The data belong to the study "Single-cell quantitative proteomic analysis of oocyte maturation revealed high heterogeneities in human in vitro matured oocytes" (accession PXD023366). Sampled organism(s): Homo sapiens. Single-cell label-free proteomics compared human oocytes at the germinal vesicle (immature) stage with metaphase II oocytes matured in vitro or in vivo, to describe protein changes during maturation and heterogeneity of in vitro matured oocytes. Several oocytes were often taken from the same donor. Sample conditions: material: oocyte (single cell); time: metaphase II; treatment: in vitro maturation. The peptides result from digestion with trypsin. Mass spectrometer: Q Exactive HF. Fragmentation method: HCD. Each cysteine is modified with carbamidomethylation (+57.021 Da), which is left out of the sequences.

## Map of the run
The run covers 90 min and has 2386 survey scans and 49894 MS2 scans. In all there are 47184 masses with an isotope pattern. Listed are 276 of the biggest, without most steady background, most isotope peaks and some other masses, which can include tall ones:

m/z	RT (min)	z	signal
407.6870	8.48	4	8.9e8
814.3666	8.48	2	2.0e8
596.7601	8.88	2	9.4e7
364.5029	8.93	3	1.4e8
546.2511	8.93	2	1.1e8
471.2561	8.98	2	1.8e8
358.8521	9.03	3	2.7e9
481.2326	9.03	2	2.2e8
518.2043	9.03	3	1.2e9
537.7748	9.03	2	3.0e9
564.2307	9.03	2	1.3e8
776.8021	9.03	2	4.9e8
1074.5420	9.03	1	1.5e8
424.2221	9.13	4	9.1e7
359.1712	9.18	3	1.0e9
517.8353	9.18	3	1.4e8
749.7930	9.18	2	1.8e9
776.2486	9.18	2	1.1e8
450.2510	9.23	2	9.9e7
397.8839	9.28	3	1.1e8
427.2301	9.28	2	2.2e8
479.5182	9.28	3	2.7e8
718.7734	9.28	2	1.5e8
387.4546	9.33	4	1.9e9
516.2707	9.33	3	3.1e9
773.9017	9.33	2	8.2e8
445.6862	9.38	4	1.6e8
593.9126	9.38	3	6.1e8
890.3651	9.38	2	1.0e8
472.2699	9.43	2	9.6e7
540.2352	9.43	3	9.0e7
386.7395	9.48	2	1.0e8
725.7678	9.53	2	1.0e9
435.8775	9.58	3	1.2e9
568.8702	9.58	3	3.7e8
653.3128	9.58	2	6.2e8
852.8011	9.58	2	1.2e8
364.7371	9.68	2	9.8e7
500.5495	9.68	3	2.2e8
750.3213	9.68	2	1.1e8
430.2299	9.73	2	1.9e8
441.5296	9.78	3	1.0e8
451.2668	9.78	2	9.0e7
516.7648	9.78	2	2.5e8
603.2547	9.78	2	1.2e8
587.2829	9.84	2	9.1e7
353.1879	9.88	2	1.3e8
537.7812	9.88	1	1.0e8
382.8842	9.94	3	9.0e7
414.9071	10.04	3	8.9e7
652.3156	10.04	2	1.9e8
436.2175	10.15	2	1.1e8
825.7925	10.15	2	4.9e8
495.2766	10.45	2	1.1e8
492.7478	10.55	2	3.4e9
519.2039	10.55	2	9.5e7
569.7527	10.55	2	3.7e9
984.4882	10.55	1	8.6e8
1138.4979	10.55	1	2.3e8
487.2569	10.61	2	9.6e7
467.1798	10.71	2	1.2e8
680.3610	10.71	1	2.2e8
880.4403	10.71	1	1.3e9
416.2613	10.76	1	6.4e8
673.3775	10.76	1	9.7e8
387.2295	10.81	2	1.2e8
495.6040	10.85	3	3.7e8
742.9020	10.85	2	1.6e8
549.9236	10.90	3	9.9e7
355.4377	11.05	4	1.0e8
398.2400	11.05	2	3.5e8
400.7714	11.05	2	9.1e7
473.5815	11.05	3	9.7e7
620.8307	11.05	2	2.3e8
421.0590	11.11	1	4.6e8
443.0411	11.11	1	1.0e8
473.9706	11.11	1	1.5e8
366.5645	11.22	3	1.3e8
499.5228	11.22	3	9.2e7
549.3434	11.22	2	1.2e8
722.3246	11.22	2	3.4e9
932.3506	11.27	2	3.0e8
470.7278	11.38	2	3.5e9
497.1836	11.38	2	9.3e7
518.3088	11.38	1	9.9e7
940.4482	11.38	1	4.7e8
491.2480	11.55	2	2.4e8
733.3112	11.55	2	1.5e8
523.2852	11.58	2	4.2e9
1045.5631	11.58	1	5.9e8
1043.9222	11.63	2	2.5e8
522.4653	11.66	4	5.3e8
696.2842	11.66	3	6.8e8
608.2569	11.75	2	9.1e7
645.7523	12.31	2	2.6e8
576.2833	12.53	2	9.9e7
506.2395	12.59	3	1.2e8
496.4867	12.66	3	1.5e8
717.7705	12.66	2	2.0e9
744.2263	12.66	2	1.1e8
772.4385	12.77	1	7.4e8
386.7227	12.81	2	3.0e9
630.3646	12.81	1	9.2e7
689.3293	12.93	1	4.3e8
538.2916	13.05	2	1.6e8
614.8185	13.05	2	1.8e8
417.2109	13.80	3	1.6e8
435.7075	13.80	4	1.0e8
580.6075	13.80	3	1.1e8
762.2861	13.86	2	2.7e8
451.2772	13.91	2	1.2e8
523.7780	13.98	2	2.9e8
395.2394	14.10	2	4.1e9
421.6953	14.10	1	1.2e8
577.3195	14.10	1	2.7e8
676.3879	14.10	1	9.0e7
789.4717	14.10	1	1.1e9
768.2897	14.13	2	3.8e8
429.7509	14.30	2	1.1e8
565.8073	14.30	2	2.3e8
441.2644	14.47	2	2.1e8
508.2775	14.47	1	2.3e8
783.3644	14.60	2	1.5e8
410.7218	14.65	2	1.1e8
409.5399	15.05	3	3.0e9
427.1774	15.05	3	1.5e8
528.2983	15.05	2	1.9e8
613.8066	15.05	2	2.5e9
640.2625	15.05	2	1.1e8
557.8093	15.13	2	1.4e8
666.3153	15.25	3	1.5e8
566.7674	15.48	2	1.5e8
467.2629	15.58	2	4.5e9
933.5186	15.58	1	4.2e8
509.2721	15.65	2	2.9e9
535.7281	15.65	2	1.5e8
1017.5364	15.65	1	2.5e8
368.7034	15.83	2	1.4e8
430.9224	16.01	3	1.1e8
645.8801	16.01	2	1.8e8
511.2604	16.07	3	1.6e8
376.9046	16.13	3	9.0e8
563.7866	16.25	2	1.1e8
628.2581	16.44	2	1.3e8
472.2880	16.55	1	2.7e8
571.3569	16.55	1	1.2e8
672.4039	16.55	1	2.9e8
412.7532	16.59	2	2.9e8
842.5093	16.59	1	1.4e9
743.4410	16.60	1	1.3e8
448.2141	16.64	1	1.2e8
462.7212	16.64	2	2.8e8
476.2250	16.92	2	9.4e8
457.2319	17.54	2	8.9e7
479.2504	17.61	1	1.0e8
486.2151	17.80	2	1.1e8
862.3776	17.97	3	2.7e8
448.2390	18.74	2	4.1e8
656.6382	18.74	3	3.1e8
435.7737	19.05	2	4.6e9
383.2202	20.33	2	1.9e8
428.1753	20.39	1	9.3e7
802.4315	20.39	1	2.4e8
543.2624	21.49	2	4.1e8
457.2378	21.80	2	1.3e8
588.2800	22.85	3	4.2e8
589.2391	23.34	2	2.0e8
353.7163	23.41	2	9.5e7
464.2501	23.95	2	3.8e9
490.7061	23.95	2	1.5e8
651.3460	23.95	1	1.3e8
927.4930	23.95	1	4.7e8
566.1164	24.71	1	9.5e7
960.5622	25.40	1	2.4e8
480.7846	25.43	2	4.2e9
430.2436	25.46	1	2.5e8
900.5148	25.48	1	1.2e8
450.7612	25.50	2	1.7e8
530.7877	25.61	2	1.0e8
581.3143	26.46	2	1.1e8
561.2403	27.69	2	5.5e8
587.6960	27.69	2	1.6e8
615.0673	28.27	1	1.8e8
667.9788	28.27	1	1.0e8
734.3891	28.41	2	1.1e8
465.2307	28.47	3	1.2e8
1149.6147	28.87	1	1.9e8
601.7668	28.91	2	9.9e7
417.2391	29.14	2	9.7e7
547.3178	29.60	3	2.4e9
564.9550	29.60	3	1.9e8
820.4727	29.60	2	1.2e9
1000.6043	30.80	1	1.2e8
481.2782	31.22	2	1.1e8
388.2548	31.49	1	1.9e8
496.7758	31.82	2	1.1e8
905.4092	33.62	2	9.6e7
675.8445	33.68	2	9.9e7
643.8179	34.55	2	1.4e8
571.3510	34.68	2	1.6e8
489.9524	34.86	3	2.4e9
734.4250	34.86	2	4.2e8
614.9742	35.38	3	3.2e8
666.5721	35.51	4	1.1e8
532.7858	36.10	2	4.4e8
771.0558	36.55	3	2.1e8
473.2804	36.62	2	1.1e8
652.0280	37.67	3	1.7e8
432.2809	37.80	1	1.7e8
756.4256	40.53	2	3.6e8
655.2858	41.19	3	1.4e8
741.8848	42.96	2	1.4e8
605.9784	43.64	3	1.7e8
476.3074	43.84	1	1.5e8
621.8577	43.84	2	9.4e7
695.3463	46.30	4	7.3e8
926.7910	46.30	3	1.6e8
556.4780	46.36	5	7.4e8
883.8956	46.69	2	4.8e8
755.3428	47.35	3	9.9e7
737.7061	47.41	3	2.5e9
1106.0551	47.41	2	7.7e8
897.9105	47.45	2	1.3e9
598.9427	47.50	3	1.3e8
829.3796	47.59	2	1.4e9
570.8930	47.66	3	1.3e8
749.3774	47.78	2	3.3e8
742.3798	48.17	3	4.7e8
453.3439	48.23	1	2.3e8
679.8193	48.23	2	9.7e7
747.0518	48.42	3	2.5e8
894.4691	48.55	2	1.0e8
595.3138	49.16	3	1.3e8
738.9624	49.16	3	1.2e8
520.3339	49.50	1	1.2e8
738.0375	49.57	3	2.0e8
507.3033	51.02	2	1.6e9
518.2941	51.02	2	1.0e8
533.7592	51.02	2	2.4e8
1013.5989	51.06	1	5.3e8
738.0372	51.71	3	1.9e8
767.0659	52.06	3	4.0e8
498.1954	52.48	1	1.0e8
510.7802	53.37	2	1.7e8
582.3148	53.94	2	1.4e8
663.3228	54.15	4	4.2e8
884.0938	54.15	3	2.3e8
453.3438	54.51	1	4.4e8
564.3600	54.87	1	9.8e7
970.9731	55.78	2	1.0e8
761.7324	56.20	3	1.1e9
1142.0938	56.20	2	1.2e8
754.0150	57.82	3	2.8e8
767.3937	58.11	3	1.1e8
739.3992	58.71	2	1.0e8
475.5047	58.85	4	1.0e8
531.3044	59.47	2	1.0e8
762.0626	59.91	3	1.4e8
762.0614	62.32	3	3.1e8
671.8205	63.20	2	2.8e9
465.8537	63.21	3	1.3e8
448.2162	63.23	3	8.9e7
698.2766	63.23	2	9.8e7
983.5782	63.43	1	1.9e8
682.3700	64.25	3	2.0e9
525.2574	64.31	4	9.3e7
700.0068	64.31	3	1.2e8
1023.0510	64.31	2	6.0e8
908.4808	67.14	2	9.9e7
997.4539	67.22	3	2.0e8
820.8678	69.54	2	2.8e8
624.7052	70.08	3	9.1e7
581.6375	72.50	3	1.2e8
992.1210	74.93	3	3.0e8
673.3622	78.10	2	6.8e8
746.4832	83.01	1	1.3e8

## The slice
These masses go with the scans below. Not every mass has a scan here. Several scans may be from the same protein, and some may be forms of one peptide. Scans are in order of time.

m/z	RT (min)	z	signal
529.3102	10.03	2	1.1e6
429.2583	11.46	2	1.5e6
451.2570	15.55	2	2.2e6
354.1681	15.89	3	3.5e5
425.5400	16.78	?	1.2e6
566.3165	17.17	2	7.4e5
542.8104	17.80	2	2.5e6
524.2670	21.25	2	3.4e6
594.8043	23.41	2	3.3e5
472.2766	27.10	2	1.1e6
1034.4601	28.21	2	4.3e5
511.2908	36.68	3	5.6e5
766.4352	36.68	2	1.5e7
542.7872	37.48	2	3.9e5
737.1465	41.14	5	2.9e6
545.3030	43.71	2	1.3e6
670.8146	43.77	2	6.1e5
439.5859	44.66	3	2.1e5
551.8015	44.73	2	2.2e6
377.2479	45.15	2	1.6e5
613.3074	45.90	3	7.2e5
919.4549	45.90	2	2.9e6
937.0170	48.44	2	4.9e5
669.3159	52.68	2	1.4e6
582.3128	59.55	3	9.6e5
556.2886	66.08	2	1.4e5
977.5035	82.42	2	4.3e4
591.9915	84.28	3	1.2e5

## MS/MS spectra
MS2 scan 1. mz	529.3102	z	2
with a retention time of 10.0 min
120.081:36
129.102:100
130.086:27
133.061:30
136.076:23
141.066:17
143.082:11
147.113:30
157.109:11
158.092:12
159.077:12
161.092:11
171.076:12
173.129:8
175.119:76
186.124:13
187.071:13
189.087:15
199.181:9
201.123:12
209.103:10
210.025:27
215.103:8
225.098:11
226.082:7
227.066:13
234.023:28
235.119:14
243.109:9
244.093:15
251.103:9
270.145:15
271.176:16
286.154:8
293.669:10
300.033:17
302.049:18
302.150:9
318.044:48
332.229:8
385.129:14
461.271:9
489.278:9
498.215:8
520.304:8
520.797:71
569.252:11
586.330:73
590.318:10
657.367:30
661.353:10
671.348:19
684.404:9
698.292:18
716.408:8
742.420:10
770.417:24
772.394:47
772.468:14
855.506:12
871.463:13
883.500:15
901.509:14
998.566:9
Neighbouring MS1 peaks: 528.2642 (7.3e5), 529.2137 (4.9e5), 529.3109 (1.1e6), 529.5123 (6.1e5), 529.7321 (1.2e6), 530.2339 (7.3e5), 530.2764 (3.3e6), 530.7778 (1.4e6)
Ions assigned: y1 +R at 175.119, y8 at 772.468, y9 +E at 901.509, b2 +RE at 286.154, b7 at 671.348, b8 +V at 770.417, b9 +L at 883.500, y1-H2O at 157.109, y1-NH3 at 158.092, y2-NH3 at 271.176, a8 at 742.420, a9 at 855.506, prec-H2O²⁺ at 520.304, prec-NH3²⁺ at 520.797
Plausible peptides: {"RESVGAAVLR": 0.99}
From: Developmental pluripotency-associated protein 3 (DPPA3, Q6W0C5)

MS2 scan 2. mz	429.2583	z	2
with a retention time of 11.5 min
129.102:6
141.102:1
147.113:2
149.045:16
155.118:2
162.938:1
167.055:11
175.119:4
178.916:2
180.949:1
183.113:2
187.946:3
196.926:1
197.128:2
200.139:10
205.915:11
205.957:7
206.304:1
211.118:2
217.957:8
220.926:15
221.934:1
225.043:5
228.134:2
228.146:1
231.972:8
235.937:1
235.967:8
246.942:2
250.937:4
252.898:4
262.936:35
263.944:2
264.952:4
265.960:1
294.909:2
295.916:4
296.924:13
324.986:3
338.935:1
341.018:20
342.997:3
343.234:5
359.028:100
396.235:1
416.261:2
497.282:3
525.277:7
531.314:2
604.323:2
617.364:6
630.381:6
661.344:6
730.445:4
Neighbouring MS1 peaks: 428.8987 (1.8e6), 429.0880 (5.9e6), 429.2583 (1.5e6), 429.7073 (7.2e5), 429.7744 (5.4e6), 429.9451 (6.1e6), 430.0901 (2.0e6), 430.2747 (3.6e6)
Ions assigned: y1 +K at 147.113, y3 +PV at 343.234, y5 +ST at 531.314, y6 +V at 630.381, b2 +NI at 228.134, y1-H2O at 129.102, a2 at 200.139
Plausible peptides: {"NIVSTPVK": 0.90}
From: Hydroxymethylglutaryl-CoA lyase, mitochondrial (HMGCL, P35914)

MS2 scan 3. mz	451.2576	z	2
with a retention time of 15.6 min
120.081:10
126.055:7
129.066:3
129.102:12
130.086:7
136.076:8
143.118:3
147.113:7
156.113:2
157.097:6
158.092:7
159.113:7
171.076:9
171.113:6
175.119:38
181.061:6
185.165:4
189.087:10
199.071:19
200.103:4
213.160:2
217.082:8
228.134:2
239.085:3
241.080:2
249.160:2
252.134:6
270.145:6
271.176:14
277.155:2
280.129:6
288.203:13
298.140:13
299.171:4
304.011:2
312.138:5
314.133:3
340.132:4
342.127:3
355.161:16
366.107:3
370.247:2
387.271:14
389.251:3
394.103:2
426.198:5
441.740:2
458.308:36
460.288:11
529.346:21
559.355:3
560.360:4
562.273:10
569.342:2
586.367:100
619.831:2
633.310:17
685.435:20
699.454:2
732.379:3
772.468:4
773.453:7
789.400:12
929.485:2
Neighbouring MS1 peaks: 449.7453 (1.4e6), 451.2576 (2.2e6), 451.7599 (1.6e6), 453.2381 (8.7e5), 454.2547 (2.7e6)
Ions assigned: y1 +R at 175.119, y2 +L at 288.203, y3 +V at 387.271, y4 +A at 458.308, y5 +A at 529.346, y6 +G at 586.367, y7 +V at 685.435, y8 +S at 772.468, b2 +ES at 217.082, y1-NH3 at 158.092, y2-NH3 at 271.176, y3-NH3 at 370.247, y6-NH3 at 569.342, b2-H2O at 199.071, b3-H2O at 298.140, b4-H2O at 355.161, b5-H2O at 426.198, a2 at 189.087, internal GA at 129.066, internal VG-CO at 129.102, internal AV-CO at 143.118, internal VG at 157.097, internal AV at 171.113, internal VL-CO at 185.165, internal GAA at 200.103, internal VL at 213.160, internal VGA at 228.134, internal VGAA at 299.171
Plausible peptides: {"ESVGAAVLR": 0.99}
From: Developmental pluripotency-associated protein 3 (DPPA3, Q6W0C5)

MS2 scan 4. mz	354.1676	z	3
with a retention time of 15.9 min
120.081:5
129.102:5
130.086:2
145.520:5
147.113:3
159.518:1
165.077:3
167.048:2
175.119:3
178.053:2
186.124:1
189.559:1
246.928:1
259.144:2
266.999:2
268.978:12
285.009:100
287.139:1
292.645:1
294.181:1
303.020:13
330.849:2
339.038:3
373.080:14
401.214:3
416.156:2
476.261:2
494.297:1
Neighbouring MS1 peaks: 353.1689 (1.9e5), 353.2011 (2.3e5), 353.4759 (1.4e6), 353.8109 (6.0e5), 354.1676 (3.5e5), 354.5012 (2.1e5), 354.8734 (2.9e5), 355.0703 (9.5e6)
Ions assigned: y1 +R at 175.119, y3 +PE at 401.214, b3 +DYH at 416.156, y2-NH3 at 287.139
Plausible peptides: {"DYHLMPER": 0.90}
From: Kelch-like protein 18 (KLHL18, O94889)

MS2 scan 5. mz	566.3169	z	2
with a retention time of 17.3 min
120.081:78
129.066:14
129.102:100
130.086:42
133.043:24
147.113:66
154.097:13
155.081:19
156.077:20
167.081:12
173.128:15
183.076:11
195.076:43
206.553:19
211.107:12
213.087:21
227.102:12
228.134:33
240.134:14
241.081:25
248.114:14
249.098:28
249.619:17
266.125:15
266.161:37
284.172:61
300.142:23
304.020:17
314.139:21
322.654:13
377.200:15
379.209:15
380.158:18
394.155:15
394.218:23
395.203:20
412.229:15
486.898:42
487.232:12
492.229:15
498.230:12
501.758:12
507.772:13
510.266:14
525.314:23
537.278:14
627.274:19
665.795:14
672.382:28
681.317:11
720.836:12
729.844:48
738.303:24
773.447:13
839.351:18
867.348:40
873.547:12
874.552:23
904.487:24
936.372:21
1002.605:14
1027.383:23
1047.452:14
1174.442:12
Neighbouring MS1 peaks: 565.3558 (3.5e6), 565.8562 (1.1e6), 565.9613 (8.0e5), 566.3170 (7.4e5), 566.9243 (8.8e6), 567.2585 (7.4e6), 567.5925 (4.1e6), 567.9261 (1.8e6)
Ions assigned: y1 +K at 147.113, y2 +H at 284.172, y3 +Q at 412.229, y4 +L at 525.314, y1-H2O at 129.102, y1-NH3 at 130.086, y2-H2O at 266.161, y3-H2O at 394.218, y3-NH3 at 395.203
Plausible peptides: {"ELYSILQHK picked at isotope +1": 0.80, "none of these": 0.20}
From: Glycerol-3-phosphate dehydrogenase [NAD(+)], cytoplasmic (GPD1, P21695), if the peptide is right

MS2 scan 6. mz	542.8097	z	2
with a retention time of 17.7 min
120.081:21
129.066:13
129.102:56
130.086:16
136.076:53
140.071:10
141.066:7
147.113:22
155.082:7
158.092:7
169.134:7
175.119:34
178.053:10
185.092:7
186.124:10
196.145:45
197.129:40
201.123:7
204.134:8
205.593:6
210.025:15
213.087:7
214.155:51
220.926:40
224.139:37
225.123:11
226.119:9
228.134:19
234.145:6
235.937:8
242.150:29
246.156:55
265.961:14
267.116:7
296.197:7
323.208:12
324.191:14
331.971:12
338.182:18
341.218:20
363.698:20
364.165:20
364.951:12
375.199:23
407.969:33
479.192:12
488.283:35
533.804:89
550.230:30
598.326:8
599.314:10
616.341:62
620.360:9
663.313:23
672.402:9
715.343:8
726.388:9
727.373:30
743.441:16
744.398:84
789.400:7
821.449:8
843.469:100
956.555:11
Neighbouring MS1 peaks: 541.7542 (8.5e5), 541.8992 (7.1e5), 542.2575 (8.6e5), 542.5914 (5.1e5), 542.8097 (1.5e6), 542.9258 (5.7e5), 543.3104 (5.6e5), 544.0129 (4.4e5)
Ions assigned: y1 +R at 175.119, y2 +A at 246.156, y3 +E at 375.199, y4 +L at 488.283, y5 +Q at 616.341, y6 +Q at 744.398, y7 +V at 843.469, y8 +L at 956.555, b2 +QL at 242.150, b3 +V at 341.218, y1-NH3 at 158.092, y5-H2O at 598.326, y5-NH3 at 599.314, y6-H2O at 726.388, y6-NH3 at 727.373, y6-H2O²⁺ at 363.698, b2-H2O at 224.139, b2-NH3 at 225.123, b3-H2O at 323.208, b3-NH3 at 324.191, b7-H2O at 821.449, a2 at 214.155, prec-H2O²⁺ at 533.804, internal VQ at 228.134
Plausible peptides: {"QLVQQLEAR": 0.99}
From: Protein PAT1 homolog 2 (PATL2, C9JE40)

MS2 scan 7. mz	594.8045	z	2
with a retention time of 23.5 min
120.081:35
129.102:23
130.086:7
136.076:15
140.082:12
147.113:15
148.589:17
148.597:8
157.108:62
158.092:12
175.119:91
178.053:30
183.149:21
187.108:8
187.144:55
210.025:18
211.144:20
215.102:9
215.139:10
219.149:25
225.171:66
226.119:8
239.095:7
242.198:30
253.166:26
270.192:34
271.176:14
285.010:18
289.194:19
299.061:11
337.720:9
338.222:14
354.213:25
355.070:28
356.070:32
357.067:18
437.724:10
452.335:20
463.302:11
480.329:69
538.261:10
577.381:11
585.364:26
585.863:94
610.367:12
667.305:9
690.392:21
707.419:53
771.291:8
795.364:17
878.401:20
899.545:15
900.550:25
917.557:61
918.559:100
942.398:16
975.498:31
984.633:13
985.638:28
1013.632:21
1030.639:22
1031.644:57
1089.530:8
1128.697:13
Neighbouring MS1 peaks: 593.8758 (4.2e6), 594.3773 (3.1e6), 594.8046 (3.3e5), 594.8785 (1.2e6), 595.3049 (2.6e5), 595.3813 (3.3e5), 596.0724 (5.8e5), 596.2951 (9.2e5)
Ions assigned: y1 +K at 147.113, y9 at 1089.530, b2 +VD at 215.102, y1-H2O at 129.102, y1-NH3 at 130.086, a2 at 187.108
Plausible peptides: {"VDEDEEIIVK": 0.90}
From: Vacuolar fusion protein CCZ1 homolog (CCZ1, P86791)
Likely co-fragmented peptide: FVM(ox)QEEFSR (2+, m/z 594.77): y1 at 175.119, y4 at 538.261, y5 at 667.305, y6 at 795.364, y7 at 942.398

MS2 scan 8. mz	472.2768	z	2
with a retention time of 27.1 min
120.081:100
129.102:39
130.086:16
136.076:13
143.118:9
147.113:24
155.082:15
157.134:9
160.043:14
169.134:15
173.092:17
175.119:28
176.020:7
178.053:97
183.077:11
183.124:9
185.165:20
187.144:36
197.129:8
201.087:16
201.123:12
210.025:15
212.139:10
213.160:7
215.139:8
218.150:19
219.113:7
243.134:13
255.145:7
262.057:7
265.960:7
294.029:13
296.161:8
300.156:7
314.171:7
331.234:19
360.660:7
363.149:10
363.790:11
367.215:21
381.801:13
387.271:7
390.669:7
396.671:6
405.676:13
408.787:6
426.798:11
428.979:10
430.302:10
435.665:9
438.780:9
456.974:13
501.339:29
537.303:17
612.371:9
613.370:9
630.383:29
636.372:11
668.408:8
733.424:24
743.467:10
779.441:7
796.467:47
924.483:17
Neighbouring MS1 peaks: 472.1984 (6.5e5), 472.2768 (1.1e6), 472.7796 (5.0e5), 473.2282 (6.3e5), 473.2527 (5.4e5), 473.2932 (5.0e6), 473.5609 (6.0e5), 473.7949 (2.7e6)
Ions assigned: y1 +K at 147.113, y2 +A at 218.150, y3 +L at 331.234, y4 +V at 430.302, y5 +A at 501.339, y6 +E at 630.383, y7 +L at 743.467, b2 +EA at 201.087, b3 +L at 314.171, y1-H2O at 129.102, y1-NH3 at 130.086, y2-NH3 at 201.123, y6-H2O at 612.371, b2-H2O at 183.077, b3-H2O at 296.161, a2 at 173.092, internal EAV at 300.156
Plausible peptides: {"EALEAVLAK": 0.99}
From: L-fucose kinase (FCSK, Q8N0W3)

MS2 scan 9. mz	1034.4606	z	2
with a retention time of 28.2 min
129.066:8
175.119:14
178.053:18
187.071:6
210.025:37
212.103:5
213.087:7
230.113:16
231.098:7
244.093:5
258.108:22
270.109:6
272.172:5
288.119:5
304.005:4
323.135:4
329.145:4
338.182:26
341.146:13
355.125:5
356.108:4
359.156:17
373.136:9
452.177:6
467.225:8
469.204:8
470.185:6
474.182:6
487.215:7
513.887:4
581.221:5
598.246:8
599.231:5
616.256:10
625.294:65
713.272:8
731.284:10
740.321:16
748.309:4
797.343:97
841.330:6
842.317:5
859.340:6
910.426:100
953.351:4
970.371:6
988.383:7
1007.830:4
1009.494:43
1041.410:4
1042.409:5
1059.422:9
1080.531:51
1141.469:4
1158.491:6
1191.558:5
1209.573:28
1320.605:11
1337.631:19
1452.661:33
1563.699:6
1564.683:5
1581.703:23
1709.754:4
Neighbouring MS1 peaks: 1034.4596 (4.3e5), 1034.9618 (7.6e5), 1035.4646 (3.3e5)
Ions assigned: y1 +R at 175.119, y2 +Y at 338.182, y3 +E at 467.225, y5 +GT at 625.294, y6 +D at 740.321, y7 +G at 797.343, y8 +L at 910.426, y9 +V at 1009.494, y10 +A at 1080.531, y11 +E at 1209.573, y12 +Q at 1337.631, y13 +D at 1452.661, y14 +E at 1581.703, y15 +Q at 1709.754, b2 +AG at 129.066, b3 +E at 258.108, b4 +T at 359.156, b5 +Q at 487.215, b6 +E at 616.256, b7 +D at 731.284, b8 +Q at 859.340, b9 +E at 988.383, b10 +A at 1059.422, b11 +V at 1158.491, y11-H2O at 1191.558, y12-NH3 at 1320.605, y14-H2O at 1563.699, y14-NH3 at 1564.683, b4-H2O at 341.146, b5-H2O at 469.204, b5-NH3 at 470.185, b6-H2O at 598.246, b6-NH3 at 599.231, b7-H2O at 713.272, b8-H2O at 841.330, b8-NH3 at 842.317, b9-H2O at 970.371, b10-H2O at 1041.410, b11-NH3 at 1141.469, a3 at 230.113, internal GE at 187.071, internal ET-H2O at 213.087, internal ET at 231.098, internal DQ at 244.093, internal GET-H2O at 270.109, internal GET at 288.119, internal QEA at 329.145, internal QED-H2O at 355.125, internal QED at 373.136, internal TQED at 474.182
Plausible peptides: {"AGETQEDQEAVLGDGTEYR": 0.99}
From: NACHT, LRR and PYD domains-containing protein 14 (NLRP14, Q86W24)

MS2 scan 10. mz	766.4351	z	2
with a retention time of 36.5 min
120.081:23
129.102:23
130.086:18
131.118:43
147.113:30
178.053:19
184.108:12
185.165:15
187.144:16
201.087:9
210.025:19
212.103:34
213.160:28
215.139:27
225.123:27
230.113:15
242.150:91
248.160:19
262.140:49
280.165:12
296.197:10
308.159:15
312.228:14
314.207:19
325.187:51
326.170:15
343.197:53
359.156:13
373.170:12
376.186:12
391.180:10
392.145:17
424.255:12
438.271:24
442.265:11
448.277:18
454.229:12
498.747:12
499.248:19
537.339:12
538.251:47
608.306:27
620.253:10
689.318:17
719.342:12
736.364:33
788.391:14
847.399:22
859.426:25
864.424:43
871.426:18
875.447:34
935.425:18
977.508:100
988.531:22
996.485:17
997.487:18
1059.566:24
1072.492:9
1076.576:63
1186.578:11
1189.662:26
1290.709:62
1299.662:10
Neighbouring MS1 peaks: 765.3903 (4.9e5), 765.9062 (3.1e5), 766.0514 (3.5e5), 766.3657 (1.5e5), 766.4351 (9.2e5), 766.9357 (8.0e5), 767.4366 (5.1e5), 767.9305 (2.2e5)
Ions assigned: y1 +K at 147.113, y2 +T at 248.160, y4 +SI at 448.277, y5 +C at 608.306, y6 +Q at 736.364, y7 +Q at 864.424, y8 +L at 977.508, y9 +V at 1076.576, y10 +L at 1189.662, y11 +T at 1290.709, b2 +LQ at 242.150, b3 +T at 343.197, y1-H2O at 129.102, y1-NH3 at 130.086, y6-NH3 at 719.342, y7-NH3 at 847.399, b2-NH3 at 225.123, b3-H2O at 325.187, b3-NH3 at 326.170, b4-H2O at 438.271, b5-H2O at 537.339, internal LV-CO at 185.165, internal TL-CO at 187.144, internal QT-H2O at 212.103, internal LV at 213.160, internal TL at 215.139, internal QT at 230.113, internal TLV-H2O at 296.197, internal TLV at 314.207, internal QTLV at 442.265
Plausible peptides: {"LQTLVLQQCSITK": 0.90}
From: NACHT, LRR and PYD domains-containing protein 7 (NLRP7, Q8WX94)

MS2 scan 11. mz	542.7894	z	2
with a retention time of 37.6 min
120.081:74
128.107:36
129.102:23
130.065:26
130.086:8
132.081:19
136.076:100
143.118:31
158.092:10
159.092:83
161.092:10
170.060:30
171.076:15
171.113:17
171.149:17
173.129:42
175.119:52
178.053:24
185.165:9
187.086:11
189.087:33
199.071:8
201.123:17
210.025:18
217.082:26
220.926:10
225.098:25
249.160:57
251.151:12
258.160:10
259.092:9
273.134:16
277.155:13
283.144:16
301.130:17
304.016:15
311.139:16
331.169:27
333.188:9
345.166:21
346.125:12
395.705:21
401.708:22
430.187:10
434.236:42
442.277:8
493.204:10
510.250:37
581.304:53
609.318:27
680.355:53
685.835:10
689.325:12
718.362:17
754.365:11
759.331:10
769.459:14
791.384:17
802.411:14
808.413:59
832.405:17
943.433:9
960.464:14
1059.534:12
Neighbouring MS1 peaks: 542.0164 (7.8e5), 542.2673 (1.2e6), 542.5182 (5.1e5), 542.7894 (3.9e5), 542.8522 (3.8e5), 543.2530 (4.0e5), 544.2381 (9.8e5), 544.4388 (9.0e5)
Ions assigned: y1 +R at 175.119, y4 +GMF at 510.250, y5 +V at 609.318, y6 +A at 680.355, y7 +Q at 808.413, b2 +YL at 277.155, y1-NH3 at 158.092, y7-NH3 at 791.384, a2 at 249.160, immonium F at 120.081, immonium Y at 136.076
Plausible peptides: {"YLQAVGMFR": 0.90}
From: Cytoplasmic aconitate hydratase (ACO1, P21399)
Likely co-fragmented peptide: VTSEELHYFVQNHFTSAR (4+, m/z 542.02): b2 at 201.123, y3 at 333.188, y4 at 434.236, y5 at 581.304, y6 at 718.362, y7 at 832.405, y8 at 960.464, y9 at 1059.534

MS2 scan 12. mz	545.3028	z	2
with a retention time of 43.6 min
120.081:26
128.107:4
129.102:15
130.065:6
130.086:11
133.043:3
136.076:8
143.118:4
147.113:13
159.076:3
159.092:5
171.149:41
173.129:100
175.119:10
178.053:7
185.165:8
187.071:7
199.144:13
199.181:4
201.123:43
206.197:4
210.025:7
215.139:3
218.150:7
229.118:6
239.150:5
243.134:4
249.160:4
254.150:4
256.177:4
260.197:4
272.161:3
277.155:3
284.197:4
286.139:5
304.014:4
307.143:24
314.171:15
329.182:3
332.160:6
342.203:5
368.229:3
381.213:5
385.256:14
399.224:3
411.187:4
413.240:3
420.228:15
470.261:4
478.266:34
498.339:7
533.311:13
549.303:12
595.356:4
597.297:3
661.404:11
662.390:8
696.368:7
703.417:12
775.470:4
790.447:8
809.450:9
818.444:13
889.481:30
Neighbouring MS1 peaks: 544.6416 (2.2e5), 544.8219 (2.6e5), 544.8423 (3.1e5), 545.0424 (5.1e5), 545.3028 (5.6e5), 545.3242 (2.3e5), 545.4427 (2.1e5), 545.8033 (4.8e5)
Ions assigned: y1 +K at 147.113, y2 +C at 307.143, y3 +L at 420.228, y4 +L at 533.311, y6 +GI at 703.417, y7 +D at 818.444, y8 +A at 889.481, b2 +SL at 201.123, b3 +A at 272.161, y1-H2O at 129.102, y1-NH3 at 130.086, b3-H2O at 254.150, a2 at 173.129, internal AD-CO at 159.076, internal AD at 187.071, internal GIL at 284.197, internal DGI at 286.139, internal DGIL at 399.224, immonium C(cam) at 133.043
Plausible peptides: {"SLADGILLCK": 0.99}
From: Plastin-1 (PLS1, Q14651)
Likely co-fragmented peptide: VVDLLAPYAK (2+, m/z 544.82): b2 at 199.144, y2 at 218.150, b3 at 314.171, y3 at 381.213, y4 at 478.266, y5 at 549.303, y6 at 662.390, y7 at 775.470

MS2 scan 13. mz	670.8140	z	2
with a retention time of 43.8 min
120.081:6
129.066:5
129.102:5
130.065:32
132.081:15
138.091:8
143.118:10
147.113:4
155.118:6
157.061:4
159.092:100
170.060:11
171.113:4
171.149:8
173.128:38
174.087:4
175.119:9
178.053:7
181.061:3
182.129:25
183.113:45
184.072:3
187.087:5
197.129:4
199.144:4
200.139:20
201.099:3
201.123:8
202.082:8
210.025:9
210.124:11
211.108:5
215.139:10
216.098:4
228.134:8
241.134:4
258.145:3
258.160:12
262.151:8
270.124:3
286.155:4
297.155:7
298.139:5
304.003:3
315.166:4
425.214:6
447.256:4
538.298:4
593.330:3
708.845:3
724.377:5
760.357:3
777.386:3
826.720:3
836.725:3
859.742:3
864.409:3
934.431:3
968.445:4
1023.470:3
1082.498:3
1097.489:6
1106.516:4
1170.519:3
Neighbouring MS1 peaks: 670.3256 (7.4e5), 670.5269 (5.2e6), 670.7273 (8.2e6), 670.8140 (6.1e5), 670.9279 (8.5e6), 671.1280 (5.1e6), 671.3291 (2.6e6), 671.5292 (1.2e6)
Ions assigned: y1 +R at 175.119, y2 +S at 262.151, y3 +Y at 425.214, y4 +L at 538.298, y5 +W at 724.377, y7 +DE at 968.445, y8 +E at 1097.489, a2 at 215.139, immonium W at 159.092
Plausible peptides: {"EIEDEWLYSR picked at isotope +1": 0.90}
From: Developmental pluripotency-associated protein 3 (DPPA3, Q6W0C5)

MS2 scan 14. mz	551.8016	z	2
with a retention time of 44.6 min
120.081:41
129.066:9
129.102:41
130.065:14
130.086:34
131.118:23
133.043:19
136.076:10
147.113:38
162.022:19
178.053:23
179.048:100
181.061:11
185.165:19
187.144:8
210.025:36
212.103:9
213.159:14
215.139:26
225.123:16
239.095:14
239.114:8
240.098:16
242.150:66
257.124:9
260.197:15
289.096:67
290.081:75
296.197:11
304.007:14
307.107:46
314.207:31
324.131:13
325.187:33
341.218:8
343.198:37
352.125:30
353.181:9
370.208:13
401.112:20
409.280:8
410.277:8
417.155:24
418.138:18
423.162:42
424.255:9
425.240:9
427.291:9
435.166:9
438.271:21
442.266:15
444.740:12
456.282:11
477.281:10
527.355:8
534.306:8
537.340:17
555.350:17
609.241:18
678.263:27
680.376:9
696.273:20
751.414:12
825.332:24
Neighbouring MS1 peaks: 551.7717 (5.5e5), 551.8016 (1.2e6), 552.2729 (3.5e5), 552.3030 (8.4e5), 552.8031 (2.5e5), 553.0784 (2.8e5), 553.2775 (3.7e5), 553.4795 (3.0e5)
Relative to scan 10, this peptide measures about 429.27 Da lighter. Recurring here: scan 10's b2 and b3. Shifted by that mass: that scan's y7 to 435.166 (y3 here).
Ions assigned: y1 +C at 179.048, y2 +Q at 307.107, y3 +Q at 435.166, b2 +LQ at 242.150, b3 +T at 343.198, b4 +L at 456.282, b5 +V at 555.350, y2-H2O at 289.096, y2-NH3 at 290.081, y3-H2O at 417.155, y3-NH3 at 418.138, b2-NH3 at 225.123, b3-H2O at 325.187, b4-H2O at 438.271, b5-H2O at 537.340, a5 at 527.355, internal TLV-H2O at 296.197, internal TLV at 314.207, internal VLQ at 341.218, internal LQQ at 370.208, internal TLVL at 427.291, internal QTLV at 442.266, immonium C(cam) at 133.043
Plausible peptides: {"LQTLVLQQC": 0.99}
From: NACHT, LRR and PYD domains-containing protein 7 (NLRP7, Q8WX94)

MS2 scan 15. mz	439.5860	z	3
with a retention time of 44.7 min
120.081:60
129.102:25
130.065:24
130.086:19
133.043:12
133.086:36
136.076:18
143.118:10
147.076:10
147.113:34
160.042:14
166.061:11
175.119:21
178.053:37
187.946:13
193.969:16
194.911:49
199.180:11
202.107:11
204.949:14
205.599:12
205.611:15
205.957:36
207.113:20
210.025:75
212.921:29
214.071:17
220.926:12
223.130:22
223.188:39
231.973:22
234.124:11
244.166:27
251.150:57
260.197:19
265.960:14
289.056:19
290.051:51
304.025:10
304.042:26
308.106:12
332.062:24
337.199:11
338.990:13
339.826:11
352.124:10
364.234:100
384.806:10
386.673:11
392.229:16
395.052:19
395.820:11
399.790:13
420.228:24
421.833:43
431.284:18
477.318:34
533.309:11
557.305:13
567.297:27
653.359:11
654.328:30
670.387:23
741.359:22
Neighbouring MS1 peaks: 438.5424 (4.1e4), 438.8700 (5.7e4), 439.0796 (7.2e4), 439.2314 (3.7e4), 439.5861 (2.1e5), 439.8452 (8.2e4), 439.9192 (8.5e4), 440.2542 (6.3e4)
Ions assigned: y1 +K at 147.113, y2 +L at 260.197, y3 +C at 420.228, y4 +F at 567.297, y5 +S at 654.328, y6 +S at 741.359, b2 +IH at 251.150, b3 +L at 364.234, b4 +L at 477.318, y1-H2O at 129.102, y1-NH3 at 130.086, y3-NH3²⁺ at 202.107, immonium F at 120.081, immonium C(cam) at 133.043
Plausible peptides: {"IHLLVSSFCLK": 0.99}
From: NACHT, LRR and PYD domains-containing protein 14 (NLRP14, Q86W24)

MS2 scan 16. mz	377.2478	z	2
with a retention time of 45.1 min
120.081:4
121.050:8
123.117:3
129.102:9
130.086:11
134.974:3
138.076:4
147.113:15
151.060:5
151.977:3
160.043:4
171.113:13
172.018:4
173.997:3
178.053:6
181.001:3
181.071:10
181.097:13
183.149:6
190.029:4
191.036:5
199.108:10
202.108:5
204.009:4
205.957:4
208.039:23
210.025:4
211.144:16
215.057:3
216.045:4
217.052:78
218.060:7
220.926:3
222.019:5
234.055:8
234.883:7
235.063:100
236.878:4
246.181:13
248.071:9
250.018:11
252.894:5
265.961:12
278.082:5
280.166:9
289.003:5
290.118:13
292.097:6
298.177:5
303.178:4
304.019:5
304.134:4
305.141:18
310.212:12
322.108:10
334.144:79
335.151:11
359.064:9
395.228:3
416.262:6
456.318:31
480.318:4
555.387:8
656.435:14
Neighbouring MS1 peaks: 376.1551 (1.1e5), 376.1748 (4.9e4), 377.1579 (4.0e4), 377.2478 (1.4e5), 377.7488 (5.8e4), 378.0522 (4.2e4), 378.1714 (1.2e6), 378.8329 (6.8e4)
Ions assigned: y1 +K at 147.113, y2 +V at 246.181, y4 +IP at 456.318, y5 +V at 555.387, b2 +TP at 199.108, b3 +V at 298.177, y1-H2O at 129.102, y1-NH3 at 130.086, b2-H2O at 181.097, b3-H2O at 280.166, a2 at 171.113
Plausible peptides: {"TPVIPVK": 0.75, "PTVIPVK": 0.10, "none of these": 0.15}
Two adjacent residues could be the other way round.
From: Protein MTSS 1 (MTSS1, O43312), if the peptide is right

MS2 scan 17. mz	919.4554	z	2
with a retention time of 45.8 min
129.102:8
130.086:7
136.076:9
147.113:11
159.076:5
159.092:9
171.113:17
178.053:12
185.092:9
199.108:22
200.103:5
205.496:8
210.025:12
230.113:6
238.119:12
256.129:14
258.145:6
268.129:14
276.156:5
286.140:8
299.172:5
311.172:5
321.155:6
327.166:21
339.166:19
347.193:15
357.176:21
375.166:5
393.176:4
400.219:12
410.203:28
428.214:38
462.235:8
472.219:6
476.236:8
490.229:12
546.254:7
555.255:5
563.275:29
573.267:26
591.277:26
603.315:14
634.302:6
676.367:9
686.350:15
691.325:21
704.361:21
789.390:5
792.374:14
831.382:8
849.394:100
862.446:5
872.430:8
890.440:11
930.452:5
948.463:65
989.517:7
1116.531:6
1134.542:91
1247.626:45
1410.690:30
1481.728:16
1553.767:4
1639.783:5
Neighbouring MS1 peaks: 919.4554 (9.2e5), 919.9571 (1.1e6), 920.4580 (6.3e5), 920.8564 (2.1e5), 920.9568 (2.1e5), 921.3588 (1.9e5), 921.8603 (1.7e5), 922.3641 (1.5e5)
Ions assigned: y1 +K at 147.113, y2 +E at 276.156, y3 +A at 347.193, y4 +E at 476.236, y6 +AS at 634.302, y7 +G at 691.325, y8 +T at 792.374, y9 +G at 849.394, y10 +V at 948.463, y11 +W at 1134.542, y12 +L at 1247.626, y13 +Y at 1410.690, y14 +A at 1481.728, y16 +SA at 1639.783, b2 +TP at 199.108, b3 +S at 286.140, b4 +A at 357.176, b5 +A at 428.214, b6 +Y at 591.277, b7 +L at 704.361, b8 +W at 890.440, b9 +V at 989.517, y1-H2O at 129.102, y1-NH3 at 130.086, y9-H2O at 831.382, y10-H2O at 930.452, y11-H2O at 1116.531, b3-H2O at 268.129, b4-H2O at 339.166, b5-H2O at 410.203, b6-H2O at 573.267, b7-H2O at 686.350, b8-H2O at 872.430, a2 at 171.113, a3 at 258.145, a5 at 400.219, a7 at 676.367, a8 at 862.446, internal SA at 159.076, internal PS at 185.092, internal SAA at 230.113, internal PSA-H2O at 238.119, internal PSA at 256.129, internal PSAA at 327.166, internal SAAY at 393.176, internal PSAAY at 490.229, internal PSAAYL at 603.315, immonium Y at 136.076, immonium W at 159.092
Plausible peptides: {"TPSAAYLWVGTGASEAEK": 0.99}
From: Gelsolin (GSN, P06396)

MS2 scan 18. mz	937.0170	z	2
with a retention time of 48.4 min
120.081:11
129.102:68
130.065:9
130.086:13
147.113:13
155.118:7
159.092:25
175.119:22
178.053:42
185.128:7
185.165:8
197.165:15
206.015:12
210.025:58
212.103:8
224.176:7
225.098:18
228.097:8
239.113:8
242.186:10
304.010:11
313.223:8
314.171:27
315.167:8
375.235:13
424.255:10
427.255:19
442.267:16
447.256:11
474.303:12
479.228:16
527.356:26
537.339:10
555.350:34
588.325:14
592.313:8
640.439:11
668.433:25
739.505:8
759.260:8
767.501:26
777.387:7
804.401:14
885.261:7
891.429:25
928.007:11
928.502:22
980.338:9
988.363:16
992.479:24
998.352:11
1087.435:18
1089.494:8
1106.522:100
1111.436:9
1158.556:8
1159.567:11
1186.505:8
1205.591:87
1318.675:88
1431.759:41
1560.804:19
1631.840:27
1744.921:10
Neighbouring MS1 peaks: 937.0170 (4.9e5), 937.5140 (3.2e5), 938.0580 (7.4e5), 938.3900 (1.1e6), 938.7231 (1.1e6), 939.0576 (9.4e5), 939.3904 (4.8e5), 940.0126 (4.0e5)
Ions assigned: y1 +R at 175.119, y4 +NWI at 588.325, y6 +SE at 804.401, y7 +S at 891.429, y8 +T at 992.479, y9 +N at 1106.522, y10 +V at 1205.591, y11 +L at 1318.675, y12 +I at 1431.759, y13 +E at 1560.804, y14 +A at 1631.840, y15 +L at 1744.921, b2 +KL at 242.186, b3 +A at 313.223, b4 +E at 442.267, b5 +I at 555.350, b6 +L at 668.433, b7 +V at 767.501, y9-NH3 at 1089.494, b2-H2O at 224.176, b4-H2O at 424.255, b5-H2O at 537.339, a5 at 527.356, a6 at 640.439, a7 at 739.505, prec-H2O²⁺ at 928.007, prec-NH3²⁺ at 928.502, internal LA at 185.128, internal LAE at 314.171, internal VNT at 315.167, internal LAEI at 427.255, immonium W at 159.092
Plausible peptides: {"KLAEILVNTSSENWIR": 0.99}
From: NACHT, LRR and PYD domains-containing protein 7 (NLRP7, Q8WX94)

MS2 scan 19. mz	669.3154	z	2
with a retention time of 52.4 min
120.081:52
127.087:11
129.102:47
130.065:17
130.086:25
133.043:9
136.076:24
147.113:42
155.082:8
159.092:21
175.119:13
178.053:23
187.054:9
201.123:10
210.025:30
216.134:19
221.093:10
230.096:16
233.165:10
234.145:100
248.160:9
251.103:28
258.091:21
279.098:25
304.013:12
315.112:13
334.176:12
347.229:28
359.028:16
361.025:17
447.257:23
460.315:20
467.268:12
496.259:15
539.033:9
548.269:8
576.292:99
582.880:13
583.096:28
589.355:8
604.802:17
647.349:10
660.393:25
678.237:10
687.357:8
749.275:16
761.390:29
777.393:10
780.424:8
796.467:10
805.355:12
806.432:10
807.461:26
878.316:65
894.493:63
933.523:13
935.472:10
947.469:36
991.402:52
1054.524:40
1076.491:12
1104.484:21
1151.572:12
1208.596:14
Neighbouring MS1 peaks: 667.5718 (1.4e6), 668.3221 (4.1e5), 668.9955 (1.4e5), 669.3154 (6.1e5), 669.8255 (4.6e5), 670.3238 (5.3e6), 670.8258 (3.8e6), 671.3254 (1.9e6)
Ions assigned: no ion series assigned
Plausible peptides: unidentified

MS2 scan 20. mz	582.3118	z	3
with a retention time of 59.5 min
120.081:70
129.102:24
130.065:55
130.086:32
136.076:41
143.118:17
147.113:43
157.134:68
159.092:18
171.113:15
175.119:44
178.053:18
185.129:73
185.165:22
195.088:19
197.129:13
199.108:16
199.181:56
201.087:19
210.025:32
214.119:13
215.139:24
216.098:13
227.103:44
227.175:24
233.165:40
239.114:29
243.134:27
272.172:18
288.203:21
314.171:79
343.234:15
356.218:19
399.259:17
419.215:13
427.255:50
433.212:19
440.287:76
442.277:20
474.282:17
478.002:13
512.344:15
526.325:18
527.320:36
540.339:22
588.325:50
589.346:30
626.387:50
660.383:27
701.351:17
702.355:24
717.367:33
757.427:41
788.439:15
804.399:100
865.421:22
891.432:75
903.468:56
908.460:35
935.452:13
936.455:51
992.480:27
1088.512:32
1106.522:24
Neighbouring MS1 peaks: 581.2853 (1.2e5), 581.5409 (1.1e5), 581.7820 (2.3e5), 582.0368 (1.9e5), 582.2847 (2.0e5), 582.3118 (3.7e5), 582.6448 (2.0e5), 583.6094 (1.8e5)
Compared with scan 18, the neutral mass is about 128.11 Da lighter. Shared peaks include scan 18's y1, y4, y6, y7, y8 and y9. Moved by the same mass: that scan's b5 to 427.255 (b4 here), b6 to 540.339 (b5 here).
Ions assigned: y1 +R at 175.119, y2 +I at 288.203, y3 +W at 474.282, y4 +N at 588.325, y5 +E at 717.367, y6 +S at 804.399, y7 +S at 891.432, y8 +T at 992.480, y9 +N at 1106.522, b2 +LA at 185.129, b3 +E at 314.171, b4 +I at 427.255, b5 +L at 540.339, y9-H2O at 1088.512, a2 at 157.134, a4 at 399.259, a5 at 512.344, internal EIL at 356.218, internal ILVN at 440.287, immonium W at 159.092
Plausible peptides: {"LAEILVNTSSENWIR": 0.99}
From: NACHT, LRR and PYD domains-containing protein 7 (NLRP7, Q8WX94)

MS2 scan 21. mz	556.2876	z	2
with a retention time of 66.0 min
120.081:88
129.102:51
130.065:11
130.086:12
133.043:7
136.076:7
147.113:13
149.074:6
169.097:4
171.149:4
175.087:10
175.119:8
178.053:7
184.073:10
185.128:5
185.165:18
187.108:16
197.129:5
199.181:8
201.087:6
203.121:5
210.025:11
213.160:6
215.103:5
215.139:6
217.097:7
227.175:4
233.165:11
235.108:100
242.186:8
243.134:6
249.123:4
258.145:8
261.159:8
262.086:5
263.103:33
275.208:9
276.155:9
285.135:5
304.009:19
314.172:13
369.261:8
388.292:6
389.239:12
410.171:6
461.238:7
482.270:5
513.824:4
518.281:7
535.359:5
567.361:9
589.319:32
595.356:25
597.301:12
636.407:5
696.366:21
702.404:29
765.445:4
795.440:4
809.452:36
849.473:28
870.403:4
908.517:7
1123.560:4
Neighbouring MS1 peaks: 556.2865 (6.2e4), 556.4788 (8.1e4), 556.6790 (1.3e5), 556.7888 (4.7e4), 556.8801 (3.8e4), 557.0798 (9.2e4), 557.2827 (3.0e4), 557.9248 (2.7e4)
Ions assigned: y1 +K at 147.113, y2 +E at 276.155, y3 +L at 389.239, y4 +E at 518.281, y5 +A at 589.319, y6 +L at 702.404, y7 +F at 849.473, b2 +DF at 263.103, b3 +F at 410.171, y1-H2O at 129.102, y1-NH3 at 130.086, y2-H2O at 258.145, a2 at 235.108, internal LA at 185.128, internal AE at 201.087, internal EL-CO at 215.139, internal FL-CO at 233.165, internal EL at 243.134, internal FL at 261.159, internal LAE at 314.172, internal FLAE at 461.238, immonium F at 120.081
Plausible peptides: {"DFFLAELEK": 0.99}
From: Kalirin (KALRN, O60229)
Likely co-fragmented peptide: LVRPEVDVMCTAFHDNEETFLKK (5+, m/z 556.48): b2 at 213.160, y2 at 275.208, b3 at 369.261, y3 at 388.292, y4 at 535.359, b5 at 595.356, y5 at 636.407, y6 at 765.445, b7 at 809.452, b8 at 908.517, y9 at 1123.560

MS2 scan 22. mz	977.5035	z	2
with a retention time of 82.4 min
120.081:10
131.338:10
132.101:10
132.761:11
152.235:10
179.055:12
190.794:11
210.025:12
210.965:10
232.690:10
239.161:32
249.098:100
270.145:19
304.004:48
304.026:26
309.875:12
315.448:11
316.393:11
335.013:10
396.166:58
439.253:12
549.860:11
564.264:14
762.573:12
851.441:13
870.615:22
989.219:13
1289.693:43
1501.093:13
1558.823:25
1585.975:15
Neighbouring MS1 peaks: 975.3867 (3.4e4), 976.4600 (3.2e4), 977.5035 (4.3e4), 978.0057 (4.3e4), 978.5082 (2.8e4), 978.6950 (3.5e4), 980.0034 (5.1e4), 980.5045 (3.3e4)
Ions assigned: y7 at 851.441, y11 at 1289.693, y14 +PAT at 1558.823, b2 +Q(-nh3)H at 249.098, b3 +F at 396.166, b5 +PA at 564.264, internal PAT at 270.145, internal PLLD at 439.253, immonium F at 120.081
Plausible peptides: {"Q(-nh3)HFPATPLLDYALEVEK": 0.40, "none of these": 0.60}
From: ATP-citrate synthase (ACLY, P53396), if the peptide is right

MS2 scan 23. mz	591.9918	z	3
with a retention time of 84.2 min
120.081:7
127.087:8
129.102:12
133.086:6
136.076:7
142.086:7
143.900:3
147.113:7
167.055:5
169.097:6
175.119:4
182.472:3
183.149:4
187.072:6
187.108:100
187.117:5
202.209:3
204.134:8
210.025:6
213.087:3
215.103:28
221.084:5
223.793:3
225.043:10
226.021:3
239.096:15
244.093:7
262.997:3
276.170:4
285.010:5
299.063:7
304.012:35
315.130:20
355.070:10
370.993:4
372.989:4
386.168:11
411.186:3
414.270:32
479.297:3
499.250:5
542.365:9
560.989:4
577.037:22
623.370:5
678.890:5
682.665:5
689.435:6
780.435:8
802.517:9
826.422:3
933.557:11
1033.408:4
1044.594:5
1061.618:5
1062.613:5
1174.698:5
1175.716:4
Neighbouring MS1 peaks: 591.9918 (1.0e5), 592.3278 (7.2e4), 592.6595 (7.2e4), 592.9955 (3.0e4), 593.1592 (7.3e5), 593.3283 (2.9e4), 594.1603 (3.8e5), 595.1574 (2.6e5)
Ions assigned: y1 +K at 147.113, y2 +G at 204.134, y4 +PL at 414.270, y5 +K at 542.365, y6 +F at 689.435, y7 +L at 802.517, y8 +M at 933.557, y9 +Q at 1061.618, y10 +L at 1174.698, y11²⁺ +A at 623.370, y14²⁺ +ADQ at 780.435, b2 +DV at 215.103, y1-H2O at 129.102, y9-NH3 at 1044.594, y12-NH3²⁺ at 678.890, a2 at 187.108, internal AD at 187.072, internal DQ at 244.093, internal FK at 276.170, internal ADQ at 315.130, internal ADQA at 386.168, immonium F at 120.081, y9 13C at 1062.613
Plausible peptides: {"DVADQALQMLFKPLGK": 0.99}
From: Protein PAT1 homolog 2 (PATL2, C9JE40)

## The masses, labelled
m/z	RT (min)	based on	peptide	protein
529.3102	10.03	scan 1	RESVGAAVLR	DPPA3
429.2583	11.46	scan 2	NIVSTPVK	HMGCL
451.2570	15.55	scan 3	ESVGAAVLR	DPPA3
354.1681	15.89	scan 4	DYHLMPER	KLHL18
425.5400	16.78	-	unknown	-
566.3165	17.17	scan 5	ELYSILQHK picked at isotope +1 (uncertain)	GPD1, if the peptide is right
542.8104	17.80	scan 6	QLVQQLEAR	PATL2
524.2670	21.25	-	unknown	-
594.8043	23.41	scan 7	VDEDEEIIVK	CCZ1
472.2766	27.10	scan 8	EALEAVLAK	FCSK
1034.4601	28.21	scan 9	AGETQEDQEAVLGDGTEYR	NLRP14
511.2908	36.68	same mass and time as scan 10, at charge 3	LQTLVLQQCSITK	NLRP7
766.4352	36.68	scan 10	LQTLVLQQCSITK	NLRP7
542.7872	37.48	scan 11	YLQAVGMFR	ACO1
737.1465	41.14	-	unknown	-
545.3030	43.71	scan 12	SLADGILLCK	PLS1
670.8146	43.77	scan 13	EIEDEWLYSR picked at isotope +1	DPPA3
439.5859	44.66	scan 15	IHLLVSSFCLK	NLRP14
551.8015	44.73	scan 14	LQTLVLQQC	NLRP7
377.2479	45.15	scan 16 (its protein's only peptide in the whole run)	TPVIPVK (uncertain)	MTSS1, if the peptide is right (rests on one peptide)
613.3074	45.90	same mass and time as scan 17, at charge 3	TPSAAYLWVGTGASEAEK	GSN
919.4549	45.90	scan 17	TPSAAYLWVGTGASEAEK	GSN
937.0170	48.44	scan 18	KLAEILVNTSSENWIR	NLRP7
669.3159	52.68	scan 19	unknown	-
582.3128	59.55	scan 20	LAEILVNTSSENWIR	NLRP7
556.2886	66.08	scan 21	DFFLAELEK	KALRN
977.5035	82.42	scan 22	Q(-nh3)HFPATPLLDYALEVEK (only a guess)	ACLY, if the peptide is right
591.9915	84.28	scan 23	DVADQALQMLFKPLGK	PATL2

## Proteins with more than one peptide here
- Scans 1, 3 and 13: 3 peptides of Developmental pluripotency-associated protein 3 (DPPA3, Q6W0C5). These scans cover residues 63-82 of its 159 residues.
- Scans 6 and 23: 2 peptides of Protein PAT1 homolog 2 (PATL2, C9JE40). These scans cover residues 404-419 and 528-536 of its 543 residues.
- Scans 9 and 15: 2 peptides of NACHT, LRR and PYD domains-containing protein 14 (NLRP14, Q86W24). These scans cover residues 109-127 and 613-623 of its 1093 residues.
- Scans 10, 14, 18 and 20: 4 peptides of NACHT, LRR and PYD domains-containing protein 7 (NLRP7, Q8WX94). These scans cover residues 53-68 and 877-889 of its 980 residues.